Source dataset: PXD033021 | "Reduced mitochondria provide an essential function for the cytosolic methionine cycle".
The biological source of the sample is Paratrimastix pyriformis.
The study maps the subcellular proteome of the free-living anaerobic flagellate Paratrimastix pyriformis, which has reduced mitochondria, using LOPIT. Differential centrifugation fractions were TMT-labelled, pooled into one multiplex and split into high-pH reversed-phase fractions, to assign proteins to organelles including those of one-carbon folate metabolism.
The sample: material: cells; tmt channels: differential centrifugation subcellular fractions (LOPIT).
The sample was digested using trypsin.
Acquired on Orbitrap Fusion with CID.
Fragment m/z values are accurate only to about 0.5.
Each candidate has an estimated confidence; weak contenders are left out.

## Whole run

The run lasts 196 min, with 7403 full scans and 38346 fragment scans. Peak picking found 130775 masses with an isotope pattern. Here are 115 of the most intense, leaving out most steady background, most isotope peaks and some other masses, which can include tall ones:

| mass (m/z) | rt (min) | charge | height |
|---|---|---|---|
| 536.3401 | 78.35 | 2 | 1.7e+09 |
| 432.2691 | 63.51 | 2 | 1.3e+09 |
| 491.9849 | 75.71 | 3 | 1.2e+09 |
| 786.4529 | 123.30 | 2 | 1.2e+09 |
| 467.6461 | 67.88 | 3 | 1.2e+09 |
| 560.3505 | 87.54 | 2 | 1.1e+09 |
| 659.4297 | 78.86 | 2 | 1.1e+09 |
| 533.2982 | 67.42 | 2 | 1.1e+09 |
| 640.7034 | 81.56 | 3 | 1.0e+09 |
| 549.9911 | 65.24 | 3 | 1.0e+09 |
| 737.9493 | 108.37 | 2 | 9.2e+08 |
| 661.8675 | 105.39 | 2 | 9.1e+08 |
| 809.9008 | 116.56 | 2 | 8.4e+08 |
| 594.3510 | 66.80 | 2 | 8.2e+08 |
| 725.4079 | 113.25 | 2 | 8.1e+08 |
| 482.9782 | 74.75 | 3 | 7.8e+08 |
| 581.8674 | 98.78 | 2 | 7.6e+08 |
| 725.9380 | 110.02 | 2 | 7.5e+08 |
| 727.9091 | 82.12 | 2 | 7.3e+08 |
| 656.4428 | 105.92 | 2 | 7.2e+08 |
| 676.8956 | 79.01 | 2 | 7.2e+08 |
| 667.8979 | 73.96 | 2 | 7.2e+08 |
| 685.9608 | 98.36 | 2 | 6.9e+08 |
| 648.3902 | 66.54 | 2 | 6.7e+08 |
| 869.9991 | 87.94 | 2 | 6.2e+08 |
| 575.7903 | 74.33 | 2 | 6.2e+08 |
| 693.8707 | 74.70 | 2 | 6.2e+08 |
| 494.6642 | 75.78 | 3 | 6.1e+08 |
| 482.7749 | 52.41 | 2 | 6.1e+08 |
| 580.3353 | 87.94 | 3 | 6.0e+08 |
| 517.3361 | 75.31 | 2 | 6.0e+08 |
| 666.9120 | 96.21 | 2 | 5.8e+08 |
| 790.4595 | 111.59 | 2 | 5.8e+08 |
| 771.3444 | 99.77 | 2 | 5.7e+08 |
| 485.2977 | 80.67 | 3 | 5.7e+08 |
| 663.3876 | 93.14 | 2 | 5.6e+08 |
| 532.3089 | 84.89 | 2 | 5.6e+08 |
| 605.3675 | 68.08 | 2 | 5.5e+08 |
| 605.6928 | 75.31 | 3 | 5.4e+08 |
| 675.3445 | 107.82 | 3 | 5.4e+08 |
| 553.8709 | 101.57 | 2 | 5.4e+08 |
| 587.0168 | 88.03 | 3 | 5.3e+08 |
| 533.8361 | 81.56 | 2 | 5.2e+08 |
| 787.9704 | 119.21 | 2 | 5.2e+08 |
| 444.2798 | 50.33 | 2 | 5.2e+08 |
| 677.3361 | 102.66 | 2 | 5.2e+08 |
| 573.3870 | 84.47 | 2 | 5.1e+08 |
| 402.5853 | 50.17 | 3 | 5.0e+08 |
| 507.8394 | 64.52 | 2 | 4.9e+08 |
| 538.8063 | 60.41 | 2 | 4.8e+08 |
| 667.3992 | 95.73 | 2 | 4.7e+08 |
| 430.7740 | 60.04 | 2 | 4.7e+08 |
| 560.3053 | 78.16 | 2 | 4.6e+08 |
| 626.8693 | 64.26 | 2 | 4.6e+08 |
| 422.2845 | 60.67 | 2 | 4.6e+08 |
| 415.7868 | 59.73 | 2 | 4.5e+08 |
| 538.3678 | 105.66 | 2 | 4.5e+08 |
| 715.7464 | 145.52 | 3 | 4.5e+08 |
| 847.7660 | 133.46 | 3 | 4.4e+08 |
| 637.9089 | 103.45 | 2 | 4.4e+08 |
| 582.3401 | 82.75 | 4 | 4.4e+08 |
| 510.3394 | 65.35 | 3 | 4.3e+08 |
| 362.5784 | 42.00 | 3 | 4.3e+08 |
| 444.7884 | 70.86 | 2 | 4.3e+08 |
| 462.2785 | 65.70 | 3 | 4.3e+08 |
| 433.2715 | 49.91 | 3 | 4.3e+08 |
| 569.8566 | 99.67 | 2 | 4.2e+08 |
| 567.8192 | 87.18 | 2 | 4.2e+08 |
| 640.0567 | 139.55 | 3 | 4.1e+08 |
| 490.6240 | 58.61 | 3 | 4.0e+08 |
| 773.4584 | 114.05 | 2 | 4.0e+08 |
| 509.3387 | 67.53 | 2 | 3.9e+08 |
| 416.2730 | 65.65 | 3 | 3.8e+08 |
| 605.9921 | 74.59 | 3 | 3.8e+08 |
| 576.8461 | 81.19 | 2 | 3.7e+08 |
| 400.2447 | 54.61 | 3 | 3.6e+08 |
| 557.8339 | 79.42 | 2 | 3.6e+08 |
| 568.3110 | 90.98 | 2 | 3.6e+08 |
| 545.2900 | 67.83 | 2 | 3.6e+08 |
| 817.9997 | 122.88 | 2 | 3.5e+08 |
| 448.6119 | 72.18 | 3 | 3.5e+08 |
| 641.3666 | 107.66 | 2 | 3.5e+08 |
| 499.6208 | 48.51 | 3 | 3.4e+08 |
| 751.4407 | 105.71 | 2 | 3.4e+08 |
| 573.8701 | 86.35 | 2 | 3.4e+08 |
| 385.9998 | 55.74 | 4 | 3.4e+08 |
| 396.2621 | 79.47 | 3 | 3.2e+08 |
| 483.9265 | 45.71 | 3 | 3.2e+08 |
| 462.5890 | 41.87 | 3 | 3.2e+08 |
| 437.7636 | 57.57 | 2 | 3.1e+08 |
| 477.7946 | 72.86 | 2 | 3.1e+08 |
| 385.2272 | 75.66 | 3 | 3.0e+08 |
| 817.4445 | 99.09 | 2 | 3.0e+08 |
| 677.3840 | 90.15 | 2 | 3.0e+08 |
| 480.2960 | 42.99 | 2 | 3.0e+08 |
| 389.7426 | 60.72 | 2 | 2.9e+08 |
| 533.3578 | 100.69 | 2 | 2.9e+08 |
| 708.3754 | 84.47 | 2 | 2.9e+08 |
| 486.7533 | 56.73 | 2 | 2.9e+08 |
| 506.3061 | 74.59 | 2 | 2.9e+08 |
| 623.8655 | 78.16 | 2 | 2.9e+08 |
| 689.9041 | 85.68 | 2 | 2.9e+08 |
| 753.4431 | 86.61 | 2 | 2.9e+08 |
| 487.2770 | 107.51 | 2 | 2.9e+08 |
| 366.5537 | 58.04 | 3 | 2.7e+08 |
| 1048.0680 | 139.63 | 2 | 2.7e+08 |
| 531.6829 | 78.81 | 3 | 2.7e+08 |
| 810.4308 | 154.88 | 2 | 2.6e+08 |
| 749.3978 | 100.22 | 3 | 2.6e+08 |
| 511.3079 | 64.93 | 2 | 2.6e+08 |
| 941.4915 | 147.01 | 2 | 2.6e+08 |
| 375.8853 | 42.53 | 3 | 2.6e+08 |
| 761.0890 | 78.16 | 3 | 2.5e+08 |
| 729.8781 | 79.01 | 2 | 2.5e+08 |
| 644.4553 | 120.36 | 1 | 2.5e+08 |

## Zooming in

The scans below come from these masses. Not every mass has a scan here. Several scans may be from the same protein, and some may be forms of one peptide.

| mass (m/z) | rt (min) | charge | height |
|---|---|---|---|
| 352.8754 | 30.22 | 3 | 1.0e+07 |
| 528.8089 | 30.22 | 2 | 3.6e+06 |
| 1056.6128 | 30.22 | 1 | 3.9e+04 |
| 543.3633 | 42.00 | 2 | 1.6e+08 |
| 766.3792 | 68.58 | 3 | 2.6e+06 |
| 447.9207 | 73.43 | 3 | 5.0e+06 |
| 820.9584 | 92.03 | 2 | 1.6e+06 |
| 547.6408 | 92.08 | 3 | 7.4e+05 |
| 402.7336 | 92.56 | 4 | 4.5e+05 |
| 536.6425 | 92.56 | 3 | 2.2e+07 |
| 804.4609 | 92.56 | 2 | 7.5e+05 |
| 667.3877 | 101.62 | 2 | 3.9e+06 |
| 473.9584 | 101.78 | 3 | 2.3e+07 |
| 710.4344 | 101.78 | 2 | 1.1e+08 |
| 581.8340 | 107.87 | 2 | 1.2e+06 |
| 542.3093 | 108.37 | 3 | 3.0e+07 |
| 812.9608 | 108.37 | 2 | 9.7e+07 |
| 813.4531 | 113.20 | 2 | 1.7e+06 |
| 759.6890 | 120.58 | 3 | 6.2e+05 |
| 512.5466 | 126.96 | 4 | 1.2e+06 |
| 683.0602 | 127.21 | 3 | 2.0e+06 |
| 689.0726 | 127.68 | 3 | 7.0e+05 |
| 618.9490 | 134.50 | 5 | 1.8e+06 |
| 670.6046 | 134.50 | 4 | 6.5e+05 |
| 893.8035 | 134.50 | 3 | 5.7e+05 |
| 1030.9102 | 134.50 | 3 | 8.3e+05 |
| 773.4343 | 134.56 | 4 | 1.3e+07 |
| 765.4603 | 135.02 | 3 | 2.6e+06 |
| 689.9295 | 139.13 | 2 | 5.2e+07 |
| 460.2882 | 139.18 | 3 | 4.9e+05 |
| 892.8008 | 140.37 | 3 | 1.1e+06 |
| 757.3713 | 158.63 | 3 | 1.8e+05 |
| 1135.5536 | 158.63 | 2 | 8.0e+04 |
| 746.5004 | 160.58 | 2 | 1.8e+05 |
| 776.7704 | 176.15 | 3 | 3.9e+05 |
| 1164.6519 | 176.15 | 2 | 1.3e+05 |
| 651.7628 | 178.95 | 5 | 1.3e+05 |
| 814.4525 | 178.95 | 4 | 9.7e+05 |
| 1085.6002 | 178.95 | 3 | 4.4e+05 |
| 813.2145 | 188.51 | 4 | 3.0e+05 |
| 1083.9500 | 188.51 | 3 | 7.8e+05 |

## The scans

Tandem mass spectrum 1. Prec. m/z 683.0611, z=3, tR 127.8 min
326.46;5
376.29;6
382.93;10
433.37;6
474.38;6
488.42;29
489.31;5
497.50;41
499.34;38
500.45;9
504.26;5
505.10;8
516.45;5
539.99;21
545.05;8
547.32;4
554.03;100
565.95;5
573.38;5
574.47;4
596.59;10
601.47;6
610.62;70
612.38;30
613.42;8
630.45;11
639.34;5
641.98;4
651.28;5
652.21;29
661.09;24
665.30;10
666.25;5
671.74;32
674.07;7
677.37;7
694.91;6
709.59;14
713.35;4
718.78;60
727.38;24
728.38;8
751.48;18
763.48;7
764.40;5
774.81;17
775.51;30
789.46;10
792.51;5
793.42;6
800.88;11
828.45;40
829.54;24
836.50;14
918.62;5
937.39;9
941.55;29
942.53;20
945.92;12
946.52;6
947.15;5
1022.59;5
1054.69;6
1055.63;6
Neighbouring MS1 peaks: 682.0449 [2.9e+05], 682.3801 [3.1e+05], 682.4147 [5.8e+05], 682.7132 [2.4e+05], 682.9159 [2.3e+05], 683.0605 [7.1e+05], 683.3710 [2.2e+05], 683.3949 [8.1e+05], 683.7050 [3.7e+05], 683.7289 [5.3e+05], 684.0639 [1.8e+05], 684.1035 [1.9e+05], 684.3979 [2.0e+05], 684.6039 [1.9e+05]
Ions assigned:
499.34  y4
612.38  y5
727.38  y6
828.45  y7
941.55  y8
1054.69  y9
504.26  b2
651.28  b3
382.93  b4^2
433.37  b5^2
497.50  b6^2
554.03  b7^2
610.62  b8^2
661.09  b9^2
718.78  b10^2
774.81  b11^2
937.39  b14^2
763.48  y13-H2O^2
545.05  b7-H2O^2
709.59  b10-H2O^2
500.45  y4 M+1
613.42  y5 M+1
728.38  y6 M+1
829.54  y7 M+1
942.53  y8 M+1
Peptide: (tmt)-HHFLTQLLTDLPNLR
Match confidence: very strong, 99%
From: Ubiquitinconjugating enzyme subfamily protein (PAPYR_6789, A0ABQ8UK41)

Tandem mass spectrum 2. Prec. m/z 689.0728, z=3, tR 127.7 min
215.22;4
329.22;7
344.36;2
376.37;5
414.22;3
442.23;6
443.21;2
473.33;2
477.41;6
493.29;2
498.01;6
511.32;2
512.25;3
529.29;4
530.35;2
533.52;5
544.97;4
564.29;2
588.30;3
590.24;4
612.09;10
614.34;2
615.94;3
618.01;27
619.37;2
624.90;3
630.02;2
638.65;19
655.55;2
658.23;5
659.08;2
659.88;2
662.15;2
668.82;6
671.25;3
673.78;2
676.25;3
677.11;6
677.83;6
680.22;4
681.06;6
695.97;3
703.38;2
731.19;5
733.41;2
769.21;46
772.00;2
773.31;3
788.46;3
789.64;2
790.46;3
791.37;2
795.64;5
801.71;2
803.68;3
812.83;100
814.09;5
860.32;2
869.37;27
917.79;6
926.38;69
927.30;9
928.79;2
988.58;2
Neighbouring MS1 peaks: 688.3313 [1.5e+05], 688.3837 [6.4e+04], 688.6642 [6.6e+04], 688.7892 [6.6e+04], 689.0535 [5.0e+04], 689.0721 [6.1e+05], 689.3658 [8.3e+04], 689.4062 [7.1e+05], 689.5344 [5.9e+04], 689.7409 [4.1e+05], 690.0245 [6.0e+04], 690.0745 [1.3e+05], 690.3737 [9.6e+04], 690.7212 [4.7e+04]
Ions assigned:
376.37  y1
477.41  y2
533.52  y8^2
638.65  y10^2
769.21  y12^2
812.83  y13^2
926.38  y15^2
618.01  y15^3
215.22  b2
329.22  b3
442.23  b4
529.29  b5
676.25  b6
790.46  b7
612.09  y15-H2O^3 or y15-NH3^3
869.37  y14^2 or b8-H2O
443.21  b4 M+1
Peptide: TLNLSFNPLAGHLPLTK(tmt)
Match confidence: very strong, 99%
From: Ubiquitinconjugating enzyme subfamily protein (PAPYR_6789, A0ABQ8UK41)

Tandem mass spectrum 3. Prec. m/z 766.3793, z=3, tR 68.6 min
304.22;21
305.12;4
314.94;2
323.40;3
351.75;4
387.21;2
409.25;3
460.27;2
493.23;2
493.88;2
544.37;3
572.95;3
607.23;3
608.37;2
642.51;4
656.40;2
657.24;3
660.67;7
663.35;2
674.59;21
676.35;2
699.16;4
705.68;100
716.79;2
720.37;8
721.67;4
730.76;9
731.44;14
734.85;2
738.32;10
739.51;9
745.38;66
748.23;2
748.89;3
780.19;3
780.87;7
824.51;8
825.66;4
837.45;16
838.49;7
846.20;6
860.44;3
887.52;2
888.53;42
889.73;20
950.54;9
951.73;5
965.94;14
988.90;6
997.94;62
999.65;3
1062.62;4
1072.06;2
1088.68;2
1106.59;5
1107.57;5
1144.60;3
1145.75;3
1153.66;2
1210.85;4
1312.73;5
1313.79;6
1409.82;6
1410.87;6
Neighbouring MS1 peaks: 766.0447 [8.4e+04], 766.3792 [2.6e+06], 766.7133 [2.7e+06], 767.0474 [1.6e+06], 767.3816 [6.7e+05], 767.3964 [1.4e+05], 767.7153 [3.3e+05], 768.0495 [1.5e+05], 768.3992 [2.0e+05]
Ions assigned:
304.22  y2
607.23  y5
738.32  y6
837.45  y7
950.54  y8
1144.60  y10
572.95  y10^2
1312.73  y12
1409.82  y13
705.68  y13^2
663.35  b4
888.53  b7
1153.66  b10
674.59  b12^2
730.76  b13^2
846.20  b15^2
997.94  b18^2
608.37  y5 M+1
838.49  y7 M+1
951.73  y8 M+1
1410.87  y13 M+1
Peptide: (tmt)-ANM(ox)TGPAPPAGHLVMTSDER
Match confidence: very strong, 99%
From: Ubiquitinconjugating enzyme subfamily protein (PAPYR_6789, A0ABQ8UK41)

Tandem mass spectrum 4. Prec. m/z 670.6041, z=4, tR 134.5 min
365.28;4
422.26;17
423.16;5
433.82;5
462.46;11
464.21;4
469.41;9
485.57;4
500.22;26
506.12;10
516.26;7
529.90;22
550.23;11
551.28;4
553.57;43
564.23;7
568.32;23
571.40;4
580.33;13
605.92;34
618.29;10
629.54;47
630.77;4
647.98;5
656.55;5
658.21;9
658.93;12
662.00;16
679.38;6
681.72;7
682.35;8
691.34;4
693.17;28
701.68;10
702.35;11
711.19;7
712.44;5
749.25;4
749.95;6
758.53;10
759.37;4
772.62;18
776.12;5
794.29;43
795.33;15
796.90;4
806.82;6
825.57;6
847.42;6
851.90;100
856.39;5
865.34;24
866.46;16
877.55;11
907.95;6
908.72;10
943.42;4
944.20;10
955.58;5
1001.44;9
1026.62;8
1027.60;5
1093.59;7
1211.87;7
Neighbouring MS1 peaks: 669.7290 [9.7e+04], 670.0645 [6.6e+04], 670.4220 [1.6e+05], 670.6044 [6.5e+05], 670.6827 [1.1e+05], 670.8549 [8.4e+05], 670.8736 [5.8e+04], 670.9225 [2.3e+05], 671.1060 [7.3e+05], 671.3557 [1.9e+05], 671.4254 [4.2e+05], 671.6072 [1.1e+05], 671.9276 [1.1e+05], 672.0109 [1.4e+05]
Ions assigned:
365.28  y2
422.26  y3
550.23  y4
679.38  y5
794.29  y6
865.34  y7
1093.59  y9
469.41  b7^2
553.57  b9^2
658.21  b11^2
702.35  b12^2
758.53  b13^2
851.90  b15^2
943.42  b17^2
1001.44  b18^2
847.42  y7-H2O
423.16  y3 M+1
551.28  y4 M+1
795.33  y6 M+1
Peptide: (tmt)-LALSHDAPAPLSLADLADEQGW(kyn)R
Match confidence: strong, 85%
From: Ubiquitinconjugating enzyme subfamily protein (PAPYR_6789, A0ABQ8UK41)

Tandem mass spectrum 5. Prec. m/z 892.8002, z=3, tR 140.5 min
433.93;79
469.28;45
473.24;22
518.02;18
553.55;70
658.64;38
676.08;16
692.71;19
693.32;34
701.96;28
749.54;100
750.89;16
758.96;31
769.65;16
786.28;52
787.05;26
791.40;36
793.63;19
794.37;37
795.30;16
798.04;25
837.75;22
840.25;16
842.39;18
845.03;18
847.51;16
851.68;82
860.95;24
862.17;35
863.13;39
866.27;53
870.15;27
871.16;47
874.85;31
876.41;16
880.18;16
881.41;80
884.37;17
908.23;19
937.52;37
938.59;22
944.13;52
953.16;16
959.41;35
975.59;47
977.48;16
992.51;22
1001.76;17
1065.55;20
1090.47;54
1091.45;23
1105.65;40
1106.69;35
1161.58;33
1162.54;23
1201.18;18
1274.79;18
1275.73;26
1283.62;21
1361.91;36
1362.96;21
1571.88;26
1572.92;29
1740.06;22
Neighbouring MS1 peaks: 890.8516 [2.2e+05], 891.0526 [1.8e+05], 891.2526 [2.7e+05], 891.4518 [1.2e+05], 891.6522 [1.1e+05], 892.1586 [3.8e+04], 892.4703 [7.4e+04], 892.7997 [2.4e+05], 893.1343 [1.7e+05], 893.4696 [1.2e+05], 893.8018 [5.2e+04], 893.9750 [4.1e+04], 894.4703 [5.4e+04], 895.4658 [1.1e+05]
Compared with scan 4, this peptide measures about 3.01 Da lighter. Recurring here: scan 4's b7^2, b9^2, b11^2, b12^2 and b15^2. Shifted by that mass: scan 4's y6 to 791.40, y9 to 1090.47.
Ions assigned:
791.40  y6
975.59  y8
1090.47  y9
1161.58  y10
1571.88  y14
786.28  y14^2
433.93  b6^2
937.52  b7
469.28  b7^2
518.02  b8^2
1105.65  b9
553.55  b9^2
658.64  b11^2
701.96  b12^2
794.37  b14^2
851.68  b15^2
908.23  b16^2
1065.55  b19^2
938.59  b7 M+1
1091.45  y9 M+1
1162.54  y10 M+1
1572.92  y14 M+1
Peptide: (tmt)-LALSHDAPAPLSLADLADEQ(deam)GWR
Match confidence: strong, 95%
From: Ubiquitinconjugating enzyme subfamily protein (PAPYR_6789, A0ABQ8UK41)

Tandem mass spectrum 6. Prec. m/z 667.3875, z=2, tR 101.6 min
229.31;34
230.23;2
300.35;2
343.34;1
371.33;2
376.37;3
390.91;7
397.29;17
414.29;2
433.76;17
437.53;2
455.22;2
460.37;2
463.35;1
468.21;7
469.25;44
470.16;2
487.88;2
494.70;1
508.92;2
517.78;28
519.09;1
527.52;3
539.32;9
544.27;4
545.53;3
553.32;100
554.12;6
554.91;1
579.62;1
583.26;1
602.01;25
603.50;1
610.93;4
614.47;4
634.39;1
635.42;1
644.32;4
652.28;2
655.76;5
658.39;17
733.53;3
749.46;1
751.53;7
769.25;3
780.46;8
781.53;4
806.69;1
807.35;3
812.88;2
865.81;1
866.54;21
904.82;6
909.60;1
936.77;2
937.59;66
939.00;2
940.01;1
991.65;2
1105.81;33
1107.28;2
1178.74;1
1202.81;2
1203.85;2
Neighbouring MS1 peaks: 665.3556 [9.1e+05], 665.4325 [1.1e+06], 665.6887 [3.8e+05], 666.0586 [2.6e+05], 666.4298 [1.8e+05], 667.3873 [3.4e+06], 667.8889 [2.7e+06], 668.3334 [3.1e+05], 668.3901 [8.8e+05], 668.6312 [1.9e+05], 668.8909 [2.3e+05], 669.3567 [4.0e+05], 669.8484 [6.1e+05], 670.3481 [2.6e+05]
Relative to scan 5, the neutral mass is about 1342.62 Da lighter. Recurring here: that scan's b6^2, b7, b7^2, b8^2, b9 and b9^2. Shifted by that mass: that scan's y14 to 229.31 (y2 here).
Ions assigned:
229.31  y2
397.29  y4
468.21  y5
807.35  y8
414.29  b2
527.52  b3
614.47  b4
751.53  b5
376.37  b5^2
866.54  b6
433.76  b6^2
937.59  b7
469.25  b7^2
517.78  b8^2
1105.81  b9
553.32  b9^2
1202.81  b10
602.01  b10^2
733.53  b5-H2O
658.39  precursor-H2O^2
1203.85  b10 M+1
Peptide: (tmt)-LALSHDAPAPL
Match confidence: very strong, 99%
From: Ubiquitinconjugating enzyme subfamily protein (PAPYR_6789, A0ABQ8UK41)

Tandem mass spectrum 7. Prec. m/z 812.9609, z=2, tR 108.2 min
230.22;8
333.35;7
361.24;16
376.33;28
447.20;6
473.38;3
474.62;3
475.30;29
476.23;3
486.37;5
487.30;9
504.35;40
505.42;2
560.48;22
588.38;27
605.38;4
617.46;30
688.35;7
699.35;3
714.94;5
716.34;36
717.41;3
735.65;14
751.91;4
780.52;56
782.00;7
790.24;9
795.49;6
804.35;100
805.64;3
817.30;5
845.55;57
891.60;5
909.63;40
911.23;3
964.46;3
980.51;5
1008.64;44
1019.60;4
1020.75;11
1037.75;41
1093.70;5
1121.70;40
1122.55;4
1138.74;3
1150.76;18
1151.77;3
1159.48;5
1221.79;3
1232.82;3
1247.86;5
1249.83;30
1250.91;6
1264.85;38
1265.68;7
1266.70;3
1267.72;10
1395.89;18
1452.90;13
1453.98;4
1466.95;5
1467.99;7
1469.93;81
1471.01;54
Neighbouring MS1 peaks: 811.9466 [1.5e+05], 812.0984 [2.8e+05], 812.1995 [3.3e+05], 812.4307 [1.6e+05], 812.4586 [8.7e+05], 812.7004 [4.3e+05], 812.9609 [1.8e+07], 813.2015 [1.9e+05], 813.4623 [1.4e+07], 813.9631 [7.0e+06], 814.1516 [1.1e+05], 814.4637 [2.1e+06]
Ions assigned:
376.33  y1
504.35  y2
617.46  y3
780.52  y4
909.63  y5
1037.75  y6
1150.76  y7
1264.85  y8
361.24  b1
475.30  b2
588.38  b3
716.34  b4
845.55  b5
1008.64  b6
1121.70  b7
1249.83  b8
486.37  y2-H2O
487.30  y2-NH3
891.60  y5-H2O
1019.60  y6-H2O
699.35  b4-NH3
1232.82  b8-NH3
333.35  a1
560.48  a3
980.51  a6
1093.70  a7
1221.79  a8
804.35  precursor-H2O^2
476.23  b2 M+1
505.42  y2 M+1
717.41  b4 M+1
1122.55  b7 M+1
1151.77  y7 M+1
1250.91  b8 M+1
1265.68  y8 M+1
Peptide: (tmt)-MNLQEYIQK(tmt)
Match confidence: very strong, 99%
From: Ubiquitinconjugating enzyme subfamily protein (PAPYR_6789, A0ABQ8UK41)

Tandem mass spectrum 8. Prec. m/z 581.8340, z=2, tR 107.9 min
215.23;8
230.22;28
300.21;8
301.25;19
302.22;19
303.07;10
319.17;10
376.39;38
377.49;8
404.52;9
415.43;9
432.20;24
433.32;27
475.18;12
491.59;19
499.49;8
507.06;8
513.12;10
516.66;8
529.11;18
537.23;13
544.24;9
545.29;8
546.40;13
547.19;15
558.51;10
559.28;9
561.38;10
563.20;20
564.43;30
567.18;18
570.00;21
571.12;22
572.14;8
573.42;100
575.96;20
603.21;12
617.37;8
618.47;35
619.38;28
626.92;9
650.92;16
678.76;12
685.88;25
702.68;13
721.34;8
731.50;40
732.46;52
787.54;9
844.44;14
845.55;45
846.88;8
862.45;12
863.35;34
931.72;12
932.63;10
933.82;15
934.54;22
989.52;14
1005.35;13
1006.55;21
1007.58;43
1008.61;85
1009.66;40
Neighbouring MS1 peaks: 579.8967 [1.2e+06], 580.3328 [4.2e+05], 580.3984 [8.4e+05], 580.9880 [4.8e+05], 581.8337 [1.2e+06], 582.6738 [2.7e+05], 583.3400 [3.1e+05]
Ions assigned:
319.17  y3
731.50  y6
862.45  y7
301.25  b1
618.47  b3
931.72  b6
215.23  y2-NH3
432.20  b2 or y4
844.44  b5 or y7-H2O
Peptide: (tmt)-AMWLISGR
Match confidence: very strong, 98%
From: Ubiquitinconjugating enzyme subfamily protein (PAPYR_6789, A0ABQ8UK41)

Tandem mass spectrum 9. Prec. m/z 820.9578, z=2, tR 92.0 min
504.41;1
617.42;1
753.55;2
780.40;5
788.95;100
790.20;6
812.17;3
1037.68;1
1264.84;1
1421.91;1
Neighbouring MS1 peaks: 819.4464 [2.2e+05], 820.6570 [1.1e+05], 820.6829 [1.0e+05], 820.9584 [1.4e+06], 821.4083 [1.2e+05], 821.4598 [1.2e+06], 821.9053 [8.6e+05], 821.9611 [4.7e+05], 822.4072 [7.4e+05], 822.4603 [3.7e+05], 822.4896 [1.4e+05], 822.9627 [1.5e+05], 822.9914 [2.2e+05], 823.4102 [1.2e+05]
Against scan 7, this peptide measures about 15.99 Da heavier. Recurring here: that scan's y2, y3, y4 and y6.
Ions assigned:
504.41  y2
617.42  y3
780.40  y4
1037.68  y6
812.17  precursor-H2O^2
Peptide: (tmt)-M(ox)NLQEYIQK(tmt)
Match confidence: strong, 90%
From: Ubiquitinconjugating enzyme subfamily protein (PAPYR_6789, A0ABQ8UK41)

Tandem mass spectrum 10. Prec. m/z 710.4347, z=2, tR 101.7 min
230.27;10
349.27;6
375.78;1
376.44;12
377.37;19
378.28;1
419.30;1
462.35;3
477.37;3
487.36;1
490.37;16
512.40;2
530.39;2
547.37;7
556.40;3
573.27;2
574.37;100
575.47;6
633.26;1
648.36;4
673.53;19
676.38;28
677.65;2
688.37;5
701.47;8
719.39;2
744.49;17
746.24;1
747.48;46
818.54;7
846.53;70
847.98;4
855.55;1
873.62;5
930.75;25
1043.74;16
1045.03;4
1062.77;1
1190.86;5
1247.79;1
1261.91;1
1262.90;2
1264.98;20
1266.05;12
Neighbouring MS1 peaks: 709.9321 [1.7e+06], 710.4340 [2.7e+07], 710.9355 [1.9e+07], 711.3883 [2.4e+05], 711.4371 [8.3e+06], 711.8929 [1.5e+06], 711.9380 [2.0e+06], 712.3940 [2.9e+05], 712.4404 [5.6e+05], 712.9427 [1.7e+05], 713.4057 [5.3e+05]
Ions assigned:
376.44  y1
477.37  y2
574.37  y3
673.53  y4
744.49  y5
873.62  y6
930.75  y7
1043.74  y8
377.37  b1
490.37  b2
547.37  b3
676.38  b4
747.48  b5
846.53  b6
556.40  y3-H2O
349.27  a1
462.35  a2
648.36  a4
719.39  a5
818.54  a6
701.47  precursor-H2O^2
378.28  b1 M+1
575.47  y3 M+1
Peptide: (tmt)-FLGEAVPTK(tmt)
Match confidence: very strong, 99%
From: Ubiquitinconjugating enzyme subfamily protein (PAPYR_6789, A0ABQ8UK41)

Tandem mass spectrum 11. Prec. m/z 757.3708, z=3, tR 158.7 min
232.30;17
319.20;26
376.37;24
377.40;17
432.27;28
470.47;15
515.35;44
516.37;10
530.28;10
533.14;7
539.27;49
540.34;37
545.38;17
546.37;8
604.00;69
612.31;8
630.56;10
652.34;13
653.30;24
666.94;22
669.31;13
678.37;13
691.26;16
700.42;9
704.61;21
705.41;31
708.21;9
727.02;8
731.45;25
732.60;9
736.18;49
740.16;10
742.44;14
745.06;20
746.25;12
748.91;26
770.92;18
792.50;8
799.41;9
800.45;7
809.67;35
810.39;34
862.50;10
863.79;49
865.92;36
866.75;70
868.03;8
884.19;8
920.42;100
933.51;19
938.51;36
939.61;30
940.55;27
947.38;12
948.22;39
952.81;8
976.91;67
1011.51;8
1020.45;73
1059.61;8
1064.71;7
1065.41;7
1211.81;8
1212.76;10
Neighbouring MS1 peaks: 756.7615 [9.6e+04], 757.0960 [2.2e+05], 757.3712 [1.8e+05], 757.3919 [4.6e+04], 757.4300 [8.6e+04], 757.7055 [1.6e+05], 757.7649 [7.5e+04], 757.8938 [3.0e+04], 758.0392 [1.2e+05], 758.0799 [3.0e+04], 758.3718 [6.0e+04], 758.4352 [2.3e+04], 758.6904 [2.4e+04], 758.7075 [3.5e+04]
Relative to scan 8, this peptide measures about 1107.44 Da heavier. The peaks in common include that scan's y3, y6 and y7.
Ions assigned:
232.30  y2
319.20  y3
432.27  y4
545.38  y5
731.45  y6
862.50  y7
933.51  y8
1064.71  y9
533.14  y9^2
1211.81  y10
515.35  b3
612.31  b4
1059.61  b8
604.00  b9^2
669.31  b10^2
863.79  b13^2
920.42  b14^2
976.91  b15^2
1020.45  b16^2
516.37  b3 M+1
546.37  y5 M+1
732.60  y6 M+1
Peptide: (tmt)-DAVPDM(ox)GQFMAMWLISGR
Match confidence: strong, 90%
From: Ubiquitinconjugating enzyme subfamily protein (PAPYR_6789, A0ABQ8UK41)

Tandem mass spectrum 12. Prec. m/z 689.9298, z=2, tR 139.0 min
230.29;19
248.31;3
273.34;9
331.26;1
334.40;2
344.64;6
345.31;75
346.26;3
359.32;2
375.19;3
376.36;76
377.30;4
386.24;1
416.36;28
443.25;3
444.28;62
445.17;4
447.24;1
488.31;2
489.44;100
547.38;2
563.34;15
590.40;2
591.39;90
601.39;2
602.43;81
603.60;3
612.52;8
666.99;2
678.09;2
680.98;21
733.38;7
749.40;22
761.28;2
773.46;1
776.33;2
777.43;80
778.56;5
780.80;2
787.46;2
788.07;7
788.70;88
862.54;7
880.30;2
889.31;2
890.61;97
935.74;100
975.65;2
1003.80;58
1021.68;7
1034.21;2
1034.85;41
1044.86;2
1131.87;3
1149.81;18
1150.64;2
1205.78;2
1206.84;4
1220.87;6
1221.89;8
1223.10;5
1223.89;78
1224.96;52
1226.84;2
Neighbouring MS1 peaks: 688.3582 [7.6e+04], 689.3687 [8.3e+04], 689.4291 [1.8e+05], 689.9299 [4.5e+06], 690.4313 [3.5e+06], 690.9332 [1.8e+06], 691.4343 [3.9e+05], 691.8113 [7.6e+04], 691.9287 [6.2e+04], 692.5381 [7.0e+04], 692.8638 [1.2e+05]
Ions assigned:
376.36  y1
489.44  y2
602.43  y3
788.70  y4
935.74  y5
1034.85  y6
345.31  b1
444.28  b2
591.39  b3
777.43  b4
890.61  b5
1003.80  b6
416.36  a2
563.34  a3
749.40  a4
862.54  a5
975.65  a6
680.98  precursor-H2O^2
377.30  y1 M+1
445.17  b2 M+1
603.60  y3 M+1
778.56  b4 M+1
Peptide: (tmt)-DVFWIIK(tmt)
Match confidence: very strong, 99%
From: Ubiquitinconjugating enzyme subfamily protein (PAPYR_6789, A0ABQ8UK41)

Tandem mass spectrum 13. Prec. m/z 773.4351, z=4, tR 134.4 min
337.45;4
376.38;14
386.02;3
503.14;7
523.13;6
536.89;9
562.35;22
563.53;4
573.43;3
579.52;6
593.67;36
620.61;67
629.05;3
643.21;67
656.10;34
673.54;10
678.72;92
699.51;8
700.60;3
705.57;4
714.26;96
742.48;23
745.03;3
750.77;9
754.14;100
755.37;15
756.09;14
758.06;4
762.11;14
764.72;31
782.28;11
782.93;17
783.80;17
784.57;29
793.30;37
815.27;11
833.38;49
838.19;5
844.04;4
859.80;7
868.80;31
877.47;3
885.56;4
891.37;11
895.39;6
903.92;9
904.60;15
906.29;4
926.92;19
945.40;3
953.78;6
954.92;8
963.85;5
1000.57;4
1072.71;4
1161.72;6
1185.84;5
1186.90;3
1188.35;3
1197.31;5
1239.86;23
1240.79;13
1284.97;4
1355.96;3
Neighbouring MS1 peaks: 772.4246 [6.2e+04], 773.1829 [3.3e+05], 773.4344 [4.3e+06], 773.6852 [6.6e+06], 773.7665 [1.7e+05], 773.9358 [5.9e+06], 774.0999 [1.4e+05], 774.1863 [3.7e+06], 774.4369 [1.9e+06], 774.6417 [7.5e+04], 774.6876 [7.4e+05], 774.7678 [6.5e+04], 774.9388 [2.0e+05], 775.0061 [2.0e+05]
Ions assigned:
376.38  y1
562.35  y2
699.51  y3
386.02  y4^2
885.56  y5
1000.57  y6
620.61  y9^2
656.10  y10^2
754.14  y12^2
782.28  y13^2
833.38  y14^2
868.80  y15^2
903.92  y16^2
953.78  y17^2
1072.71  b7
1185.84  b8
593.67  b8^2
1284.97  b9
643.21  b9^2
1355.96  b10
678.72  b10^2
714.26  b11^2
764.72  b12^2
793.30  b13^2
891.37  b15^2
926.92  b16^2
1239.86  y9 or y22-NH3^2
563.53  y2 M+1
700.60  y3 M+1
1186.90  b8 M+1
Peptide: (tmt)-IRPLESFLVAATGPVAPAADDAHWK(tmt)
Match confidence: very strong, 99%
From: Ubiquitinconjugating enzyme subfamily protein (PAPYR_6789, A0ABQ8UK41)

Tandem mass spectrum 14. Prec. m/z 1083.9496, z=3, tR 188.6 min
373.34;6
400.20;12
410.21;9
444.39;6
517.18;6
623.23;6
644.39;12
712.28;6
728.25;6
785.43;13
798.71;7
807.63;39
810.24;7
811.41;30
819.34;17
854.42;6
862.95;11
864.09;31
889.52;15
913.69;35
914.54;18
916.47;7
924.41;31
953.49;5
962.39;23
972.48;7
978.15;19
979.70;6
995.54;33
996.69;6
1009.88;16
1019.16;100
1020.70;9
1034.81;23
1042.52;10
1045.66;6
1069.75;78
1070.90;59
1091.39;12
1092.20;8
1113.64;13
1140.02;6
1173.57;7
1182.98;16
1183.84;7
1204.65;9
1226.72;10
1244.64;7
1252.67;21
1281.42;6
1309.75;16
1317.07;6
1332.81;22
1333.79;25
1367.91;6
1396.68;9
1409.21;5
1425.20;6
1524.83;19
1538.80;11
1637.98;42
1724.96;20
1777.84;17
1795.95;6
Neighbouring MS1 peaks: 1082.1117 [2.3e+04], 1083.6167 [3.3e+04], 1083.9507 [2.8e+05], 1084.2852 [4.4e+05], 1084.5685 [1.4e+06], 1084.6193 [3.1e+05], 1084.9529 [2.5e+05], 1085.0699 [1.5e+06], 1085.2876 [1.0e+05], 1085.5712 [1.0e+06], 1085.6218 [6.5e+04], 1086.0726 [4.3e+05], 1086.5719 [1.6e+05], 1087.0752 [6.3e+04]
Ions assigned:
1069.75  y10
1182.98  y11
819.34  y15^2
1204.65  b9
1332.81  b10
807.63  b13^2
864.09  b14^2
913.69  b15^2
978.15  b16^2
1034.81  b17^2
1091.39  b18^2
1140.02  b19^2
1281.42  b22^2
1317.07  b23^2
1538.80  b27^2
785.43  y7-NH3
810.24  y15-H2O^2
1524.83  b12-H2O
444.39  a2
1070.90  y10 M+1
1183.84  y11 M+1
Peptide: (tmt)-ELDISMTNAQPLALVELIPGLLATTQLR
Match confidence: strong, 90%
From: Ubiquitinconjugating enzyme subfamily protein (PAPYR_6789, A0ABQ8UK41)

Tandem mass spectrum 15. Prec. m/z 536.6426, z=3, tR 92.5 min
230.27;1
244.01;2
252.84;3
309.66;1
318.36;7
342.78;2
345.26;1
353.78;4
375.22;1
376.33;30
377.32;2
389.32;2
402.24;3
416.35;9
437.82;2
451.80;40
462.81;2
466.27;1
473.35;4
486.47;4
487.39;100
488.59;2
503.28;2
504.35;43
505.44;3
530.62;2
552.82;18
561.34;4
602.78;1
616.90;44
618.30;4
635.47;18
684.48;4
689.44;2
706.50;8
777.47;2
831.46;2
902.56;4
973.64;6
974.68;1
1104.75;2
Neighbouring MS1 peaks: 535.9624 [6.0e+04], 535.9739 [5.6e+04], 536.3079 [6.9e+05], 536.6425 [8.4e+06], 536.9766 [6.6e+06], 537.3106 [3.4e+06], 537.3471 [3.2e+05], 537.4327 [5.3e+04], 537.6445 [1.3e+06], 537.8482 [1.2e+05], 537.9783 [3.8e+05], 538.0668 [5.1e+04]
Ions assigned:
376.33  y1
504.35  y2
252.84  y2^2
635.47  y3
318.36  y3^2
706.50  y4
353.78  y4^2
777.47  y5
684.48  b4
342.78  b4^2
831.46  b5
416.35  b5^2
902.56  b6
451.80  b6^2
973.64  b7
487.39  b7^2
552.82  b8^2
616.90  b9^2
486.47  y2-H2O
377.32  y1 M+1
505.44  y2 M+1
974.68  b7 M+1
Peptide: (tmt)-HVAFFAAMQK(tmt)
Match confidence: very strong, 99%
From: Ubiquitinconjugating enzyme subfamily protein (PAPYR_6789, A0ABQ8UK41)

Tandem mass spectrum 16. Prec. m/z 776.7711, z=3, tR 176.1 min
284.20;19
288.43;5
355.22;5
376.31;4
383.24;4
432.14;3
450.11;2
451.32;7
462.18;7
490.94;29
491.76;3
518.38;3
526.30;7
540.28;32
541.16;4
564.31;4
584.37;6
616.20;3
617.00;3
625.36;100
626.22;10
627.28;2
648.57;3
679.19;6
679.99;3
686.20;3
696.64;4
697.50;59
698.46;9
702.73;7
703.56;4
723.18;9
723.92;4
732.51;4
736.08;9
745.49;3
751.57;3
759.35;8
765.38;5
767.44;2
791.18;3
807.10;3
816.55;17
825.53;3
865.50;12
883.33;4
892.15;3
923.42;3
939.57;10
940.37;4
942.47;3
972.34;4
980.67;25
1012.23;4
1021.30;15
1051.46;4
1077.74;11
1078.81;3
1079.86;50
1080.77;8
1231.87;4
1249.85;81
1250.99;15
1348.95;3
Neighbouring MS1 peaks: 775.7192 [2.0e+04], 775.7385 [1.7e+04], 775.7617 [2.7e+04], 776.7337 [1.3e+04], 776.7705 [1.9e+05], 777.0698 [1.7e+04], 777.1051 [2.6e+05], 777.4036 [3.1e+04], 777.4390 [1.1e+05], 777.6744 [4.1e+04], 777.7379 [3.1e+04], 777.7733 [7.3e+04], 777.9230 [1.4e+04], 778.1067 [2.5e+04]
Ions assigned:
451.32  y3
564.31  y4
865.50  y6
526.30  y7^2
625.36  y9^2
584.37  b4
697.50  b5
980.67  b8
490.94  b8^2
1079.86  b9
540.28  b9^2
732.51  b12^2
825.53  b13^2
939.57  b15^2
1021.30  b16^2
1077.74  b17^2
816.55  y13^2 or b13-H2O^2
1249.85  y9 or a11
698.46  b5 M+1
1080.77  b9 M+1
Peptide: (tmt)-VIAALPEGVPTWWDLYIR
Match confidence: very strong, 99%
From: Ubiquitinconjugating enzyme subfamily protein (PAPYR_6789, A0ABQ8UK41)

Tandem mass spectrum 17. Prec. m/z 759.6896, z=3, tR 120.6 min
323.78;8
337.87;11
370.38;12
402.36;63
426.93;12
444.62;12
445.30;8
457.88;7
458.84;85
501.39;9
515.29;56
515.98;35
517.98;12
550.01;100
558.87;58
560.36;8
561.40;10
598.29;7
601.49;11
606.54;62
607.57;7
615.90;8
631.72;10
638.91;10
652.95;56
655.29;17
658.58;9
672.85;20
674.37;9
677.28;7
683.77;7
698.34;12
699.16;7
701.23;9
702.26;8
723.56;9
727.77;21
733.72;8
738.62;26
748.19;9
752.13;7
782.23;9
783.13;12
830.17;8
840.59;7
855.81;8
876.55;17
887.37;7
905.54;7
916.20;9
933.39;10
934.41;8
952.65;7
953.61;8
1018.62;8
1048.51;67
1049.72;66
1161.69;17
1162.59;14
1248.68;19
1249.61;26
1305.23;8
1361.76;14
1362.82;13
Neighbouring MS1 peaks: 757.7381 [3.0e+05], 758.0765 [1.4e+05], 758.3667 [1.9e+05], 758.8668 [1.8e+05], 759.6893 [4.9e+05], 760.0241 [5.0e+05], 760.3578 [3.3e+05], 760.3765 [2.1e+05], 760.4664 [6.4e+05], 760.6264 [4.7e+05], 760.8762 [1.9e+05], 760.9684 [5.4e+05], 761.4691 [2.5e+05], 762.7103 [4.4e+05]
Ions assigned:
598.29  y4
876.55  y6
933.39  y7
1048.51  y8
1161.69  y9
1248.68  y10
1361.76  y11
674.37  b3
337.87  b3^2
402.36  b4^2
458.84  b5^2
515.29  b6^2
558.87  b7^2
783.13  b11^2
840.59  b12^2
606.54  b8-H2O^2
1162.59  y9 M+1
1362.82  y11 M+1
Peptide: (tmt)-M(ox)C(cam)HEILSIN(deam)GYDEFFR
Match confidence: very strong, 98%
From: Ubiquitinconjugating enzyme subfamily protein (PAPYR_6789, A0ABQ8UK41)

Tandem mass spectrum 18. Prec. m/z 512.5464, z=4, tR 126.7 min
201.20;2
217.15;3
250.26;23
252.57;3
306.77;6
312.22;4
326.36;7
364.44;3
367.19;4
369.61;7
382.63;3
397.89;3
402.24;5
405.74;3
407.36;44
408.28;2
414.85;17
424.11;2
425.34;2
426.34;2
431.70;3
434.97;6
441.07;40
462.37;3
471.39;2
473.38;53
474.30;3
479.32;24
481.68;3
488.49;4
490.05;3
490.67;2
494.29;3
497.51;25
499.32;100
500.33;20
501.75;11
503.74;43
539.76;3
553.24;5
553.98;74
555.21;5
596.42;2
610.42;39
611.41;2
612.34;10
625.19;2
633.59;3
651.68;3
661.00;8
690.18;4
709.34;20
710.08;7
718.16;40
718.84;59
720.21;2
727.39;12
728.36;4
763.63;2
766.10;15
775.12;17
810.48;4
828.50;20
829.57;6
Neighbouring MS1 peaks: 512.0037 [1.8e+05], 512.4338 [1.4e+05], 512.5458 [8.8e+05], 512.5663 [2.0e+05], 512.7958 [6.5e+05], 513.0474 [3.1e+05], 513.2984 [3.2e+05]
Same neutral mass as scan 1, in a different charge state. Shared peaks include that scan's b8^2, b9^2, b10^2, b11^2, y4, y5, y6 and y7.
Ions assigned:
402.24  y3
499.32  y4
250.26  y4^2
612.34  y5
727.39  y6
828.50  y7
414.85  y7^2
471.39  y8^2
367.19  b1
497.51  b6^2
553.98  b7^2
610.42  b8^2
407.36  b8^3
661.00  b9^2
441.07  b9^3
718.84  b10^2
479.32  b10^3
775.12  b11^2
766.10  b11-H2O^2
709.34  y6-H2O or b10-H2O^2
500.33  y4 M+1
728.36  y6 M+1
829.57  y7 M+1
Peptide: (tmt)-HHFLTQLLTDLPNLR
Match confidence: very strong, 99%
From: Ubiquitinconjugating enzyme subfamily protein (PAPYR_6789, A0ABQ8UK41)

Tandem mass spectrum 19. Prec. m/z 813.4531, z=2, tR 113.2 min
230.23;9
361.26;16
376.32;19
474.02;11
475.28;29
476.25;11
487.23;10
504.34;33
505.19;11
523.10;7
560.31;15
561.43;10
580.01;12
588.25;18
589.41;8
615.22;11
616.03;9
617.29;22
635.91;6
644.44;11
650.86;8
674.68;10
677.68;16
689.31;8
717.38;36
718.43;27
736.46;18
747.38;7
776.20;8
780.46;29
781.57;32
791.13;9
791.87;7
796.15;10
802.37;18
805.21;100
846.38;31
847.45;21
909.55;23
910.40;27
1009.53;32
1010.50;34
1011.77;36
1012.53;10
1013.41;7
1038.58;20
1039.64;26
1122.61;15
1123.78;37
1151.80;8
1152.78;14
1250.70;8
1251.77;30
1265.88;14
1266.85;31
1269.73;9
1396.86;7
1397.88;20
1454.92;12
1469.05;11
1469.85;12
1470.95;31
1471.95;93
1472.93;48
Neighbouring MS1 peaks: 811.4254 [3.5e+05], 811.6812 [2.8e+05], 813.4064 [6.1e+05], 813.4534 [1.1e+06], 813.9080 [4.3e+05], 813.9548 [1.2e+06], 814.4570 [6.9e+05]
Compared with scan 7, this peptide measures about 0.98 Da heavier. Recurring here: that scan's b1, b2, b3, y1, y2, y3, y4 and y5.
Ions assigned:
376.32  y1
504.34  y2
617.29  y3
780.46  y4
909.55  y5
1038.58  y6
1151.80  y7
361.26  b1
475.28  b2
588.25  b3
717.38  b4
846.38  b5
1009.53  b6
1122.61  b7
1250.70  b8
487.23  y2-NH3
560.31  a3
476.25  b2 M+1
505.19  y2 M+1
589.41  b3 M+1
847.45  b5 M+1
Peptide: (tmt)-MNLQ(deam)EYIQK(tmt)
Match confidence: very strong, 98%
From: Ubiquitinconjugating enzyme subfamily protein (PAPYR_6789, A0ABQ8UK41)

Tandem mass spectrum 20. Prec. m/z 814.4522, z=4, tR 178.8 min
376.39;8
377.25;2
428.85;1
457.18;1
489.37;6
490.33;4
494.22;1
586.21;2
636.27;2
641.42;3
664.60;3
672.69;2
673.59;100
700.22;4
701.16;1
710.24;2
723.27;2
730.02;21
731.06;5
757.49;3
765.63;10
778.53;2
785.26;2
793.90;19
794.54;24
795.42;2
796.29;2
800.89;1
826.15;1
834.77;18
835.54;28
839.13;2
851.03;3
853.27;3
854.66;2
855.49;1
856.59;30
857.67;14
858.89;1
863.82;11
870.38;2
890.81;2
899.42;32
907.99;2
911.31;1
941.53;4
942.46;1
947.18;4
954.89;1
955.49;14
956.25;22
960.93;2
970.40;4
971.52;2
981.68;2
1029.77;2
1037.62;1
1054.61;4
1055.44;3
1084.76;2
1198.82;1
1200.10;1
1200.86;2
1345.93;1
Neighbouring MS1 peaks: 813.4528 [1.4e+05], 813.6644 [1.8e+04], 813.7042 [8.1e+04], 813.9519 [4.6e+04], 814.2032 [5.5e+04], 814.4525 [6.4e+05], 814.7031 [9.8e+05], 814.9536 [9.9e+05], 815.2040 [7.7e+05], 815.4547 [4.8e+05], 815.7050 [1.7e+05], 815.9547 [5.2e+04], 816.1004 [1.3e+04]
Ions assigned:
376.39  y1
489.37  y2
673.59  y10^2
730.02  y11^2
765.63  y12^2
793.90  y13^2
757.49  b5
856.59  b6
1084.76  b8
834.77  b13^2
863.82  b14^2
899.42  b15^2
955.49  b16^2
857.67  b6 M+1
Peptide: (tmt)-FIGPLVPMLDENLGALPPAVEESM(ox)LK(tmt)
Match confidence: very strong, 99%
From: Ubiquitinconjugating enzyme subfamily protein (PAPYR_6789, A0ABQ8UK41)

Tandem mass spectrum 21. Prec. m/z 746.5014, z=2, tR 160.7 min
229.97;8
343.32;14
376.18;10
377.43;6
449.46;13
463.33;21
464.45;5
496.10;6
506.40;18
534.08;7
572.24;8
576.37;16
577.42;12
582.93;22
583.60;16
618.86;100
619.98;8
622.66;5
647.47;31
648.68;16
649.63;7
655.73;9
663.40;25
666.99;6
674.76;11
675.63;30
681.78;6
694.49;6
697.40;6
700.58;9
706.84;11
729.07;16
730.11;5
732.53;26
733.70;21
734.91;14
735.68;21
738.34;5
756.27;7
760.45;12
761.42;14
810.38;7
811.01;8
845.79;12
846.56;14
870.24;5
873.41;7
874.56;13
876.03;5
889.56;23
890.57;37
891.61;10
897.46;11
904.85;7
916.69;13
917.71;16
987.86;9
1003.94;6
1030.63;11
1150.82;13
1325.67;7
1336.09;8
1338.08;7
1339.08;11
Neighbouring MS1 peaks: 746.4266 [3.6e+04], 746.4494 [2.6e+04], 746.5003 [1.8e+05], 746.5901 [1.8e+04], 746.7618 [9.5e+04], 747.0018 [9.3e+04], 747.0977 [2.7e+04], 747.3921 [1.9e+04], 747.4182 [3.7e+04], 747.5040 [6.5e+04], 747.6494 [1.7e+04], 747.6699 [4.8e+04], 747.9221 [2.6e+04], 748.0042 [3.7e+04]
Ions assigned:
376.18  y1
463.33  y2
576.37  y3
647.47  y4
760.45  y5
343.32  b1
506.40  b2
732.53  b4
916.69  b6
464.45  y2 M+1
Peptide: (tmt)-LYLLLALSK(tmt)
Match confidence: very strong, 99%
From: Ubiquitinconjugating enzyme subfamily protein (PAPYR_6789, A0ABQ8UK41)

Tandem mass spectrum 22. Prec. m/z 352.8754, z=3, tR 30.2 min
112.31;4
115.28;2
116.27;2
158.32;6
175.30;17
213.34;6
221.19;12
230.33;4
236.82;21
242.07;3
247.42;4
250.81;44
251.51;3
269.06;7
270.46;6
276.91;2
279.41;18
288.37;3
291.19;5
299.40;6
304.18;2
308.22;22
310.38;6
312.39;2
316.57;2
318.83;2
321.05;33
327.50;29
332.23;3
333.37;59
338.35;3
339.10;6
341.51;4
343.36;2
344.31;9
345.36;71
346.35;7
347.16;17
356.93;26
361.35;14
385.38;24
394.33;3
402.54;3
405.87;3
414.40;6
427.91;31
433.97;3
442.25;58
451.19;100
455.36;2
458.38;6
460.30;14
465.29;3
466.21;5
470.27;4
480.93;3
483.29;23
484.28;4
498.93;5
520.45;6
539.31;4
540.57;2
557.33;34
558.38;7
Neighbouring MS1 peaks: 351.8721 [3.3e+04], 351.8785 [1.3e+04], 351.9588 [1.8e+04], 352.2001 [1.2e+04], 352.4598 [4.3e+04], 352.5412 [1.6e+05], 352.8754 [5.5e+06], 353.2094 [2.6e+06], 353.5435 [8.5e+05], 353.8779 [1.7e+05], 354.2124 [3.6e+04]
Ions assigned:
175.30  y1
288.37  y2
345.36  y3
460.30  y4
557.33  y5
279.41  y5^2
344.31  b1
250.81  b2^2
356.93  b4^2
385.38  b5^2
442.25  b6^2
483.29  b2-NH3
347.16  precursor-H2O^3
484.28  b2-NH3 M+1
558.38  y5 M+1
Peptide: (tmt)-NRPDGLR
Match confidence: very strong, 99%
From: Ubiquitinconjugating enzyme subfamily protein (PAPYR_6789, A0ABQ8UK41)

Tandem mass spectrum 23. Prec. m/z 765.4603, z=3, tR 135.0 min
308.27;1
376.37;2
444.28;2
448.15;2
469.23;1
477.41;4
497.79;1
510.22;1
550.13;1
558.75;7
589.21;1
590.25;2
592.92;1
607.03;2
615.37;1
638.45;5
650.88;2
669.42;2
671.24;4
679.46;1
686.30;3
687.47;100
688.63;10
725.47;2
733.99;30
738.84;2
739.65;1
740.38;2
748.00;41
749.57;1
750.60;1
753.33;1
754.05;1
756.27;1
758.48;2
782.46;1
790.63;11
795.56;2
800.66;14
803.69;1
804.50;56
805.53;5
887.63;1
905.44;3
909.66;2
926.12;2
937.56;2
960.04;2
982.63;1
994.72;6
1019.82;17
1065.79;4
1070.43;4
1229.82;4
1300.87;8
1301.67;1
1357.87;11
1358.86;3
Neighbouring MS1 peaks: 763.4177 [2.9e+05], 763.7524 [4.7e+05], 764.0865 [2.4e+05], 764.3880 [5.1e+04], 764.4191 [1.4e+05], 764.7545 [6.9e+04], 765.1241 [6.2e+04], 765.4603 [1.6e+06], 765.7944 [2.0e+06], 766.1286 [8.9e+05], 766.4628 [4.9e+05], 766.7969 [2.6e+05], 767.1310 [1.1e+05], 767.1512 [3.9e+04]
Compared with scan 2, the neutral mass is about 229.16 Da heavier. The peaks in common include that scan's y1, y2 and y10^2. Moved by the same mass: scan 2's b7 to 1019.82.
Ions assigned:
376.37  y1
477.41  y2
687.47  y4
800.66  y5
937.56  y6
994.72  y7
1065.79  y8
638.45  y10^2
1019.82  b7
1229.82  b9
1300.87  b10
1357.87  b11
748.00  b12^2
804.50  b13^2
688.63  y4 M+1
1358.86  b11 M+1
Peptide: (tmt)-TLNLSFNPLAGHLPLTK(tmt)
Match confidence: very strong, 99%
From: Ubiquitinconjugating enzyme subfamily protein (PAPYR_6789, A0ABQ8UK41)

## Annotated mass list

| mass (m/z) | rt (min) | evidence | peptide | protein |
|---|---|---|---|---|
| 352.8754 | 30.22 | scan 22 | (tmt)-NRPDGLR | Ubiquitinconjugating enzyme subfamily protein (A0ABQ8UK41) |
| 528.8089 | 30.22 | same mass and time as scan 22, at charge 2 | (tmt)-NRPDGLR | Ubiquitinconjugating enzyme subfamily protein (A0ABQ8UK41) |
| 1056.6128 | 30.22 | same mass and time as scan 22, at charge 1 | (tmt)-NRPDGLR | Ubiquitinconjugating enzyme subfamily protein (A0ABQ8UK41) |
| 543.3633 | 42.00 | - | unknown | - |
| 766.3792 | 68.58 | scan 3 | (tmt)-ANM(ox)TGPAPPAGHLVMTSDER | Ubiquitinconjugating enzyme subfamily protein (A0ABQ8UK41) |
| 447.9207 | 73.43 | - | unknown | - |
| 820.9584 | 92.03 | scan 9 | (tmt)-M(ox)NLQEYIQK(tmt) | Ubiquitinconjugating enzyme subfamily protein (A0ABQ8UK41) |
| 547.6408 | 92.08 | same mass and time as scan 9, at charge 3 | (tmt)-M(ox)NLQEYIQK(tmt) | Ubiquitinconjugating enzyme subfamily protein (A0ABQ8UK41) |
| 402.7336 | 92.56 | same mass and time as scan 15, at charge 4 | (tmt)-HVAFFAAMQK(tmt) | Ubiquitinconjugating enzyme subfamily protein (A0ABQ8UK41) |
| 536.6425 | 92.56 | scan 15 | (tmt)-HVAFFAAMQK(tmt) | Ubiquitinconjugating enzyme subfamily protein (A0ABQ8UK41) |
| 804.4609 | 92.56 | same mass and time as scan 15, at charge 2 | (tmt)-HVAFFAAMQK(tmt) | Ubiquitinconjugating enzyme subfamily protein (A0ABQ8UK41) |
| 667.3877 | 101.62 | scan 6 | (tmt)-LALSHDAPAPL | Ubiquitinconjugating enzyme subfamily protein (A0ABQ8UK41) |
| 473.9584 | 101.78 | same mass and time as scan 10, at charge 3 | (tmt)-FLGEAVPTK(tmt) | Ubiquitinconjugating enzyme subfamily protein (A0ABQ8UK41) |
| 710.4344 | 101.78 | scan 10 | (tmt)-FLGEAVPTK(tmt) | Ubiquitinconjugating enzyme subfamily protein (A0ABQ8UK41) |
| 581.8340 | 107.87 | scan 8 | (tmt)-AMWLISGR | Ubiquitinconjugating enzyme subfamily protein (A0ABQ8UK41) |
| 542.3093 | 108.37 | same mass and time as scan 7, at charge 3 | (tmt)-MNLQEYIQK(tmt) | Ubiquitinconjugating enzyme subfamily protein (A0ABQ8UK41) |
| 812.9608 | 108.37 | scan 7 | (tmt)-MNLQEYIQK(tmt) | Ubiquitinconjugating enzyme subfamily protein (A0ABQ8UK41) |
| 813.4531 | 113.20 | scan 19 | (tmt)-MNLQ(deam)EYIQK(tmt) | Ubiquitinconjugating enzyme subfamily protein (A0ABQ8UK41) |
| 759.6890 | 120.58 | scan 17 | (tmt)-M(ox)C(cam)HEILSIN(deam)GYDEFFR | Ubiquitinconjugating enzyme subfamily protein (A0ABQ8UK41) |
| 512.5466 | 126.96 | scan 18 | (tmt)-HHFLTQLLTDLPNLR | Ubiquitinconjugating enzyme subfamily protein (A0ABQ8UK41) |
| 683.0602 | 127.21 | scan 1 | (tmt)-HHFLTQLLTDLPNLR | Ubiquitinconjugating enzyme subfamily protein (A0ABQ8UK41) |
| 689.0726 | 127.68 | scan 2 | TLNLSFNPLAGHLPLTK(tmt) | Ubiquitinconjugating enzyme subfamily protein (A0ABQ8UK41) |
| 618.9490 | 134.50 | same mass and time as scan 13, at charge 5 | (tmt)-IRPLESFLVAATGPVAPAADDAHWK(tmt) | Ubiquitinconjugating enzyme subfamily protein (A0ABQ8UK41) |
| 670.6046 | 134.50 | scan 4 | (tmt)-LALSHDAPAPLSLADLADEQGW(kyn)R | Ubiquitinconjugating enzyme subfamily protein (A0ABQ8UK41) |
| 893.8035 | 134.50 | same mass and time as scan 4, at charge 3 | (tmt)-LALSHDAPAPLSLADLADEQGW(kyn)R | Ubiquitinconjugating enzyme subfamily protein (A0ABQ8UK41) |
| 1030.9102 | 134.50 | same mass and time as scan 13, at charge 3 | (tmt)-IRPLESFLVAATGPVAPAADDAHWK(tmt) | Ubiquitinconjugating enzyme subfamily protein (A0ABQ8UK41) |
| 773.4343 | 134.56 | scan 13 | (tmt)-IRPLESFLVAATGPVAPAADDAHWK(tmt) | Ubiquitinconjugating enzyme subfamily protein (A0ABQ8UK41) |
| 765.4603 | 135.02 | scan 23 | (tmt)-TLNLSFNPLAGHLPLTK(tmt) | Ubiquitinconjugating enzyme subfamily protein (A0ABQ8UK41) |
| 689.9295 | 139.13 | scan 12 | (tmt)-DVFWIIK(tmt) | Ubiquitinconjugating enzyme subfamily protein (A0ABQ8UK41) |
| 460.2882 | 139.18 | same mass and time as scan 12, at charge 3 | (tmt)-DVFWIIK(tmt) | Ubiquitinconjugating enzyme subfamily protein (A0ABQ8UK41) |
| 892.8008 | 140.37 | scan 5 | (tmt)-LALSHDAPAPLSLADLADEQ(deam)GWR | Ubiquitinconjugating enzyme subfamily protein (A0ABQ8UK41) |
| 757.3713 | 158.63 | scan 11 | (tmt)-DAVPDM(ox)GQFMAMWLISGR | Ubiquitinconjugating enzyme subfamily protein (A0ABQ8UK41) |
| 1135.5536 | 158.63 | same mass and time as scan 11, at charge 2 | (tmt)-DAVPDM(ox)GQFMAMWLISGR | Ubiquitinconjugating enzyme subfamily protein (A0ABQ8UK41) |
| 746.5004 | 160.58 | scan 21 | (tmt)-LYLLLALSK(tmt) | Ubiquitinconjugating enzyme subfamily protein (A0ABQ8UK41) |
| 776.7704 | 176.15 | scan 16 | (tmt)-VIAALPEGVPTWWDLYIR | Ubiquitinconjugating enzyme subfamily protein (A0ABQ8UK41) |
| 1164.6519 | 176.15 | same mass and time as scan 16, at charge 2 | (tmt)-VIAALPEGVPTWWDLYIR | Ubiquitinconjugating enzyme subfamily protein (A0ABQ8UK41) |
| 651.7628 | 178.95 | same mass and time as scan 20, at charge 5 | (tmt)-FIGPLVPMLDENLGALPPAVEESM(ox)LK(tmt) | Ubiquitinconjugating enzyme subfamily protein (A0ABQ8UK41) |
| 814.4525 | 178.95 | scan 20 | (tmt)-FIGPLVPMLDENLGALPPAVEESM(ox)LK(tmt) | Ubiquitinconjugating enzyme subfamily protein (A0ABQ8UK41) |
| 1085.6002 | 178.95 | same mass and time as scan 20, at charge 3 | (tmt)-FIGPLVPMLDENLGALPPAVEESM(ox)LK(tmt) | Ubiquitinconjugating enzyme subfamily protein (A0ABQ8UK41) |
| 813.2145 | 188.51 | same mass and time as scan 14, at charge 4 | (tmt)-ELDISMTNAQPLALVELIPGLLATTQLR | Ubiquitinconjugating enzyme subfamily protein (A0ABQ8UK41) |
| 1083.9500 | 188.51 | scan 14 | (tmt)-ELDISMTNAQPLALVELIPGLLATTQLR | Ubiquitinconjugating enzyme subfamily protein (A0ABQ8UK41) |

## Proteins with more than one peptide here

- Scans 1, 2, 3, 4, 5, 6, 7, 8, 9, 10, 11, 12, 13, 14, 15, 16, 17, 18, 19, 20, 21, 22 and 23: 18 peptides of Ubiquitinconjugating enzyme subfamily protein (PAPYR_6789, A0ABQ8UK41). These scans cover residues 371-388, 405-411, 447-456, 458-508, 548-572, 613-635, 643-680, 708-716, 726-734, 754-768 and 793-844 of its 1479 residues.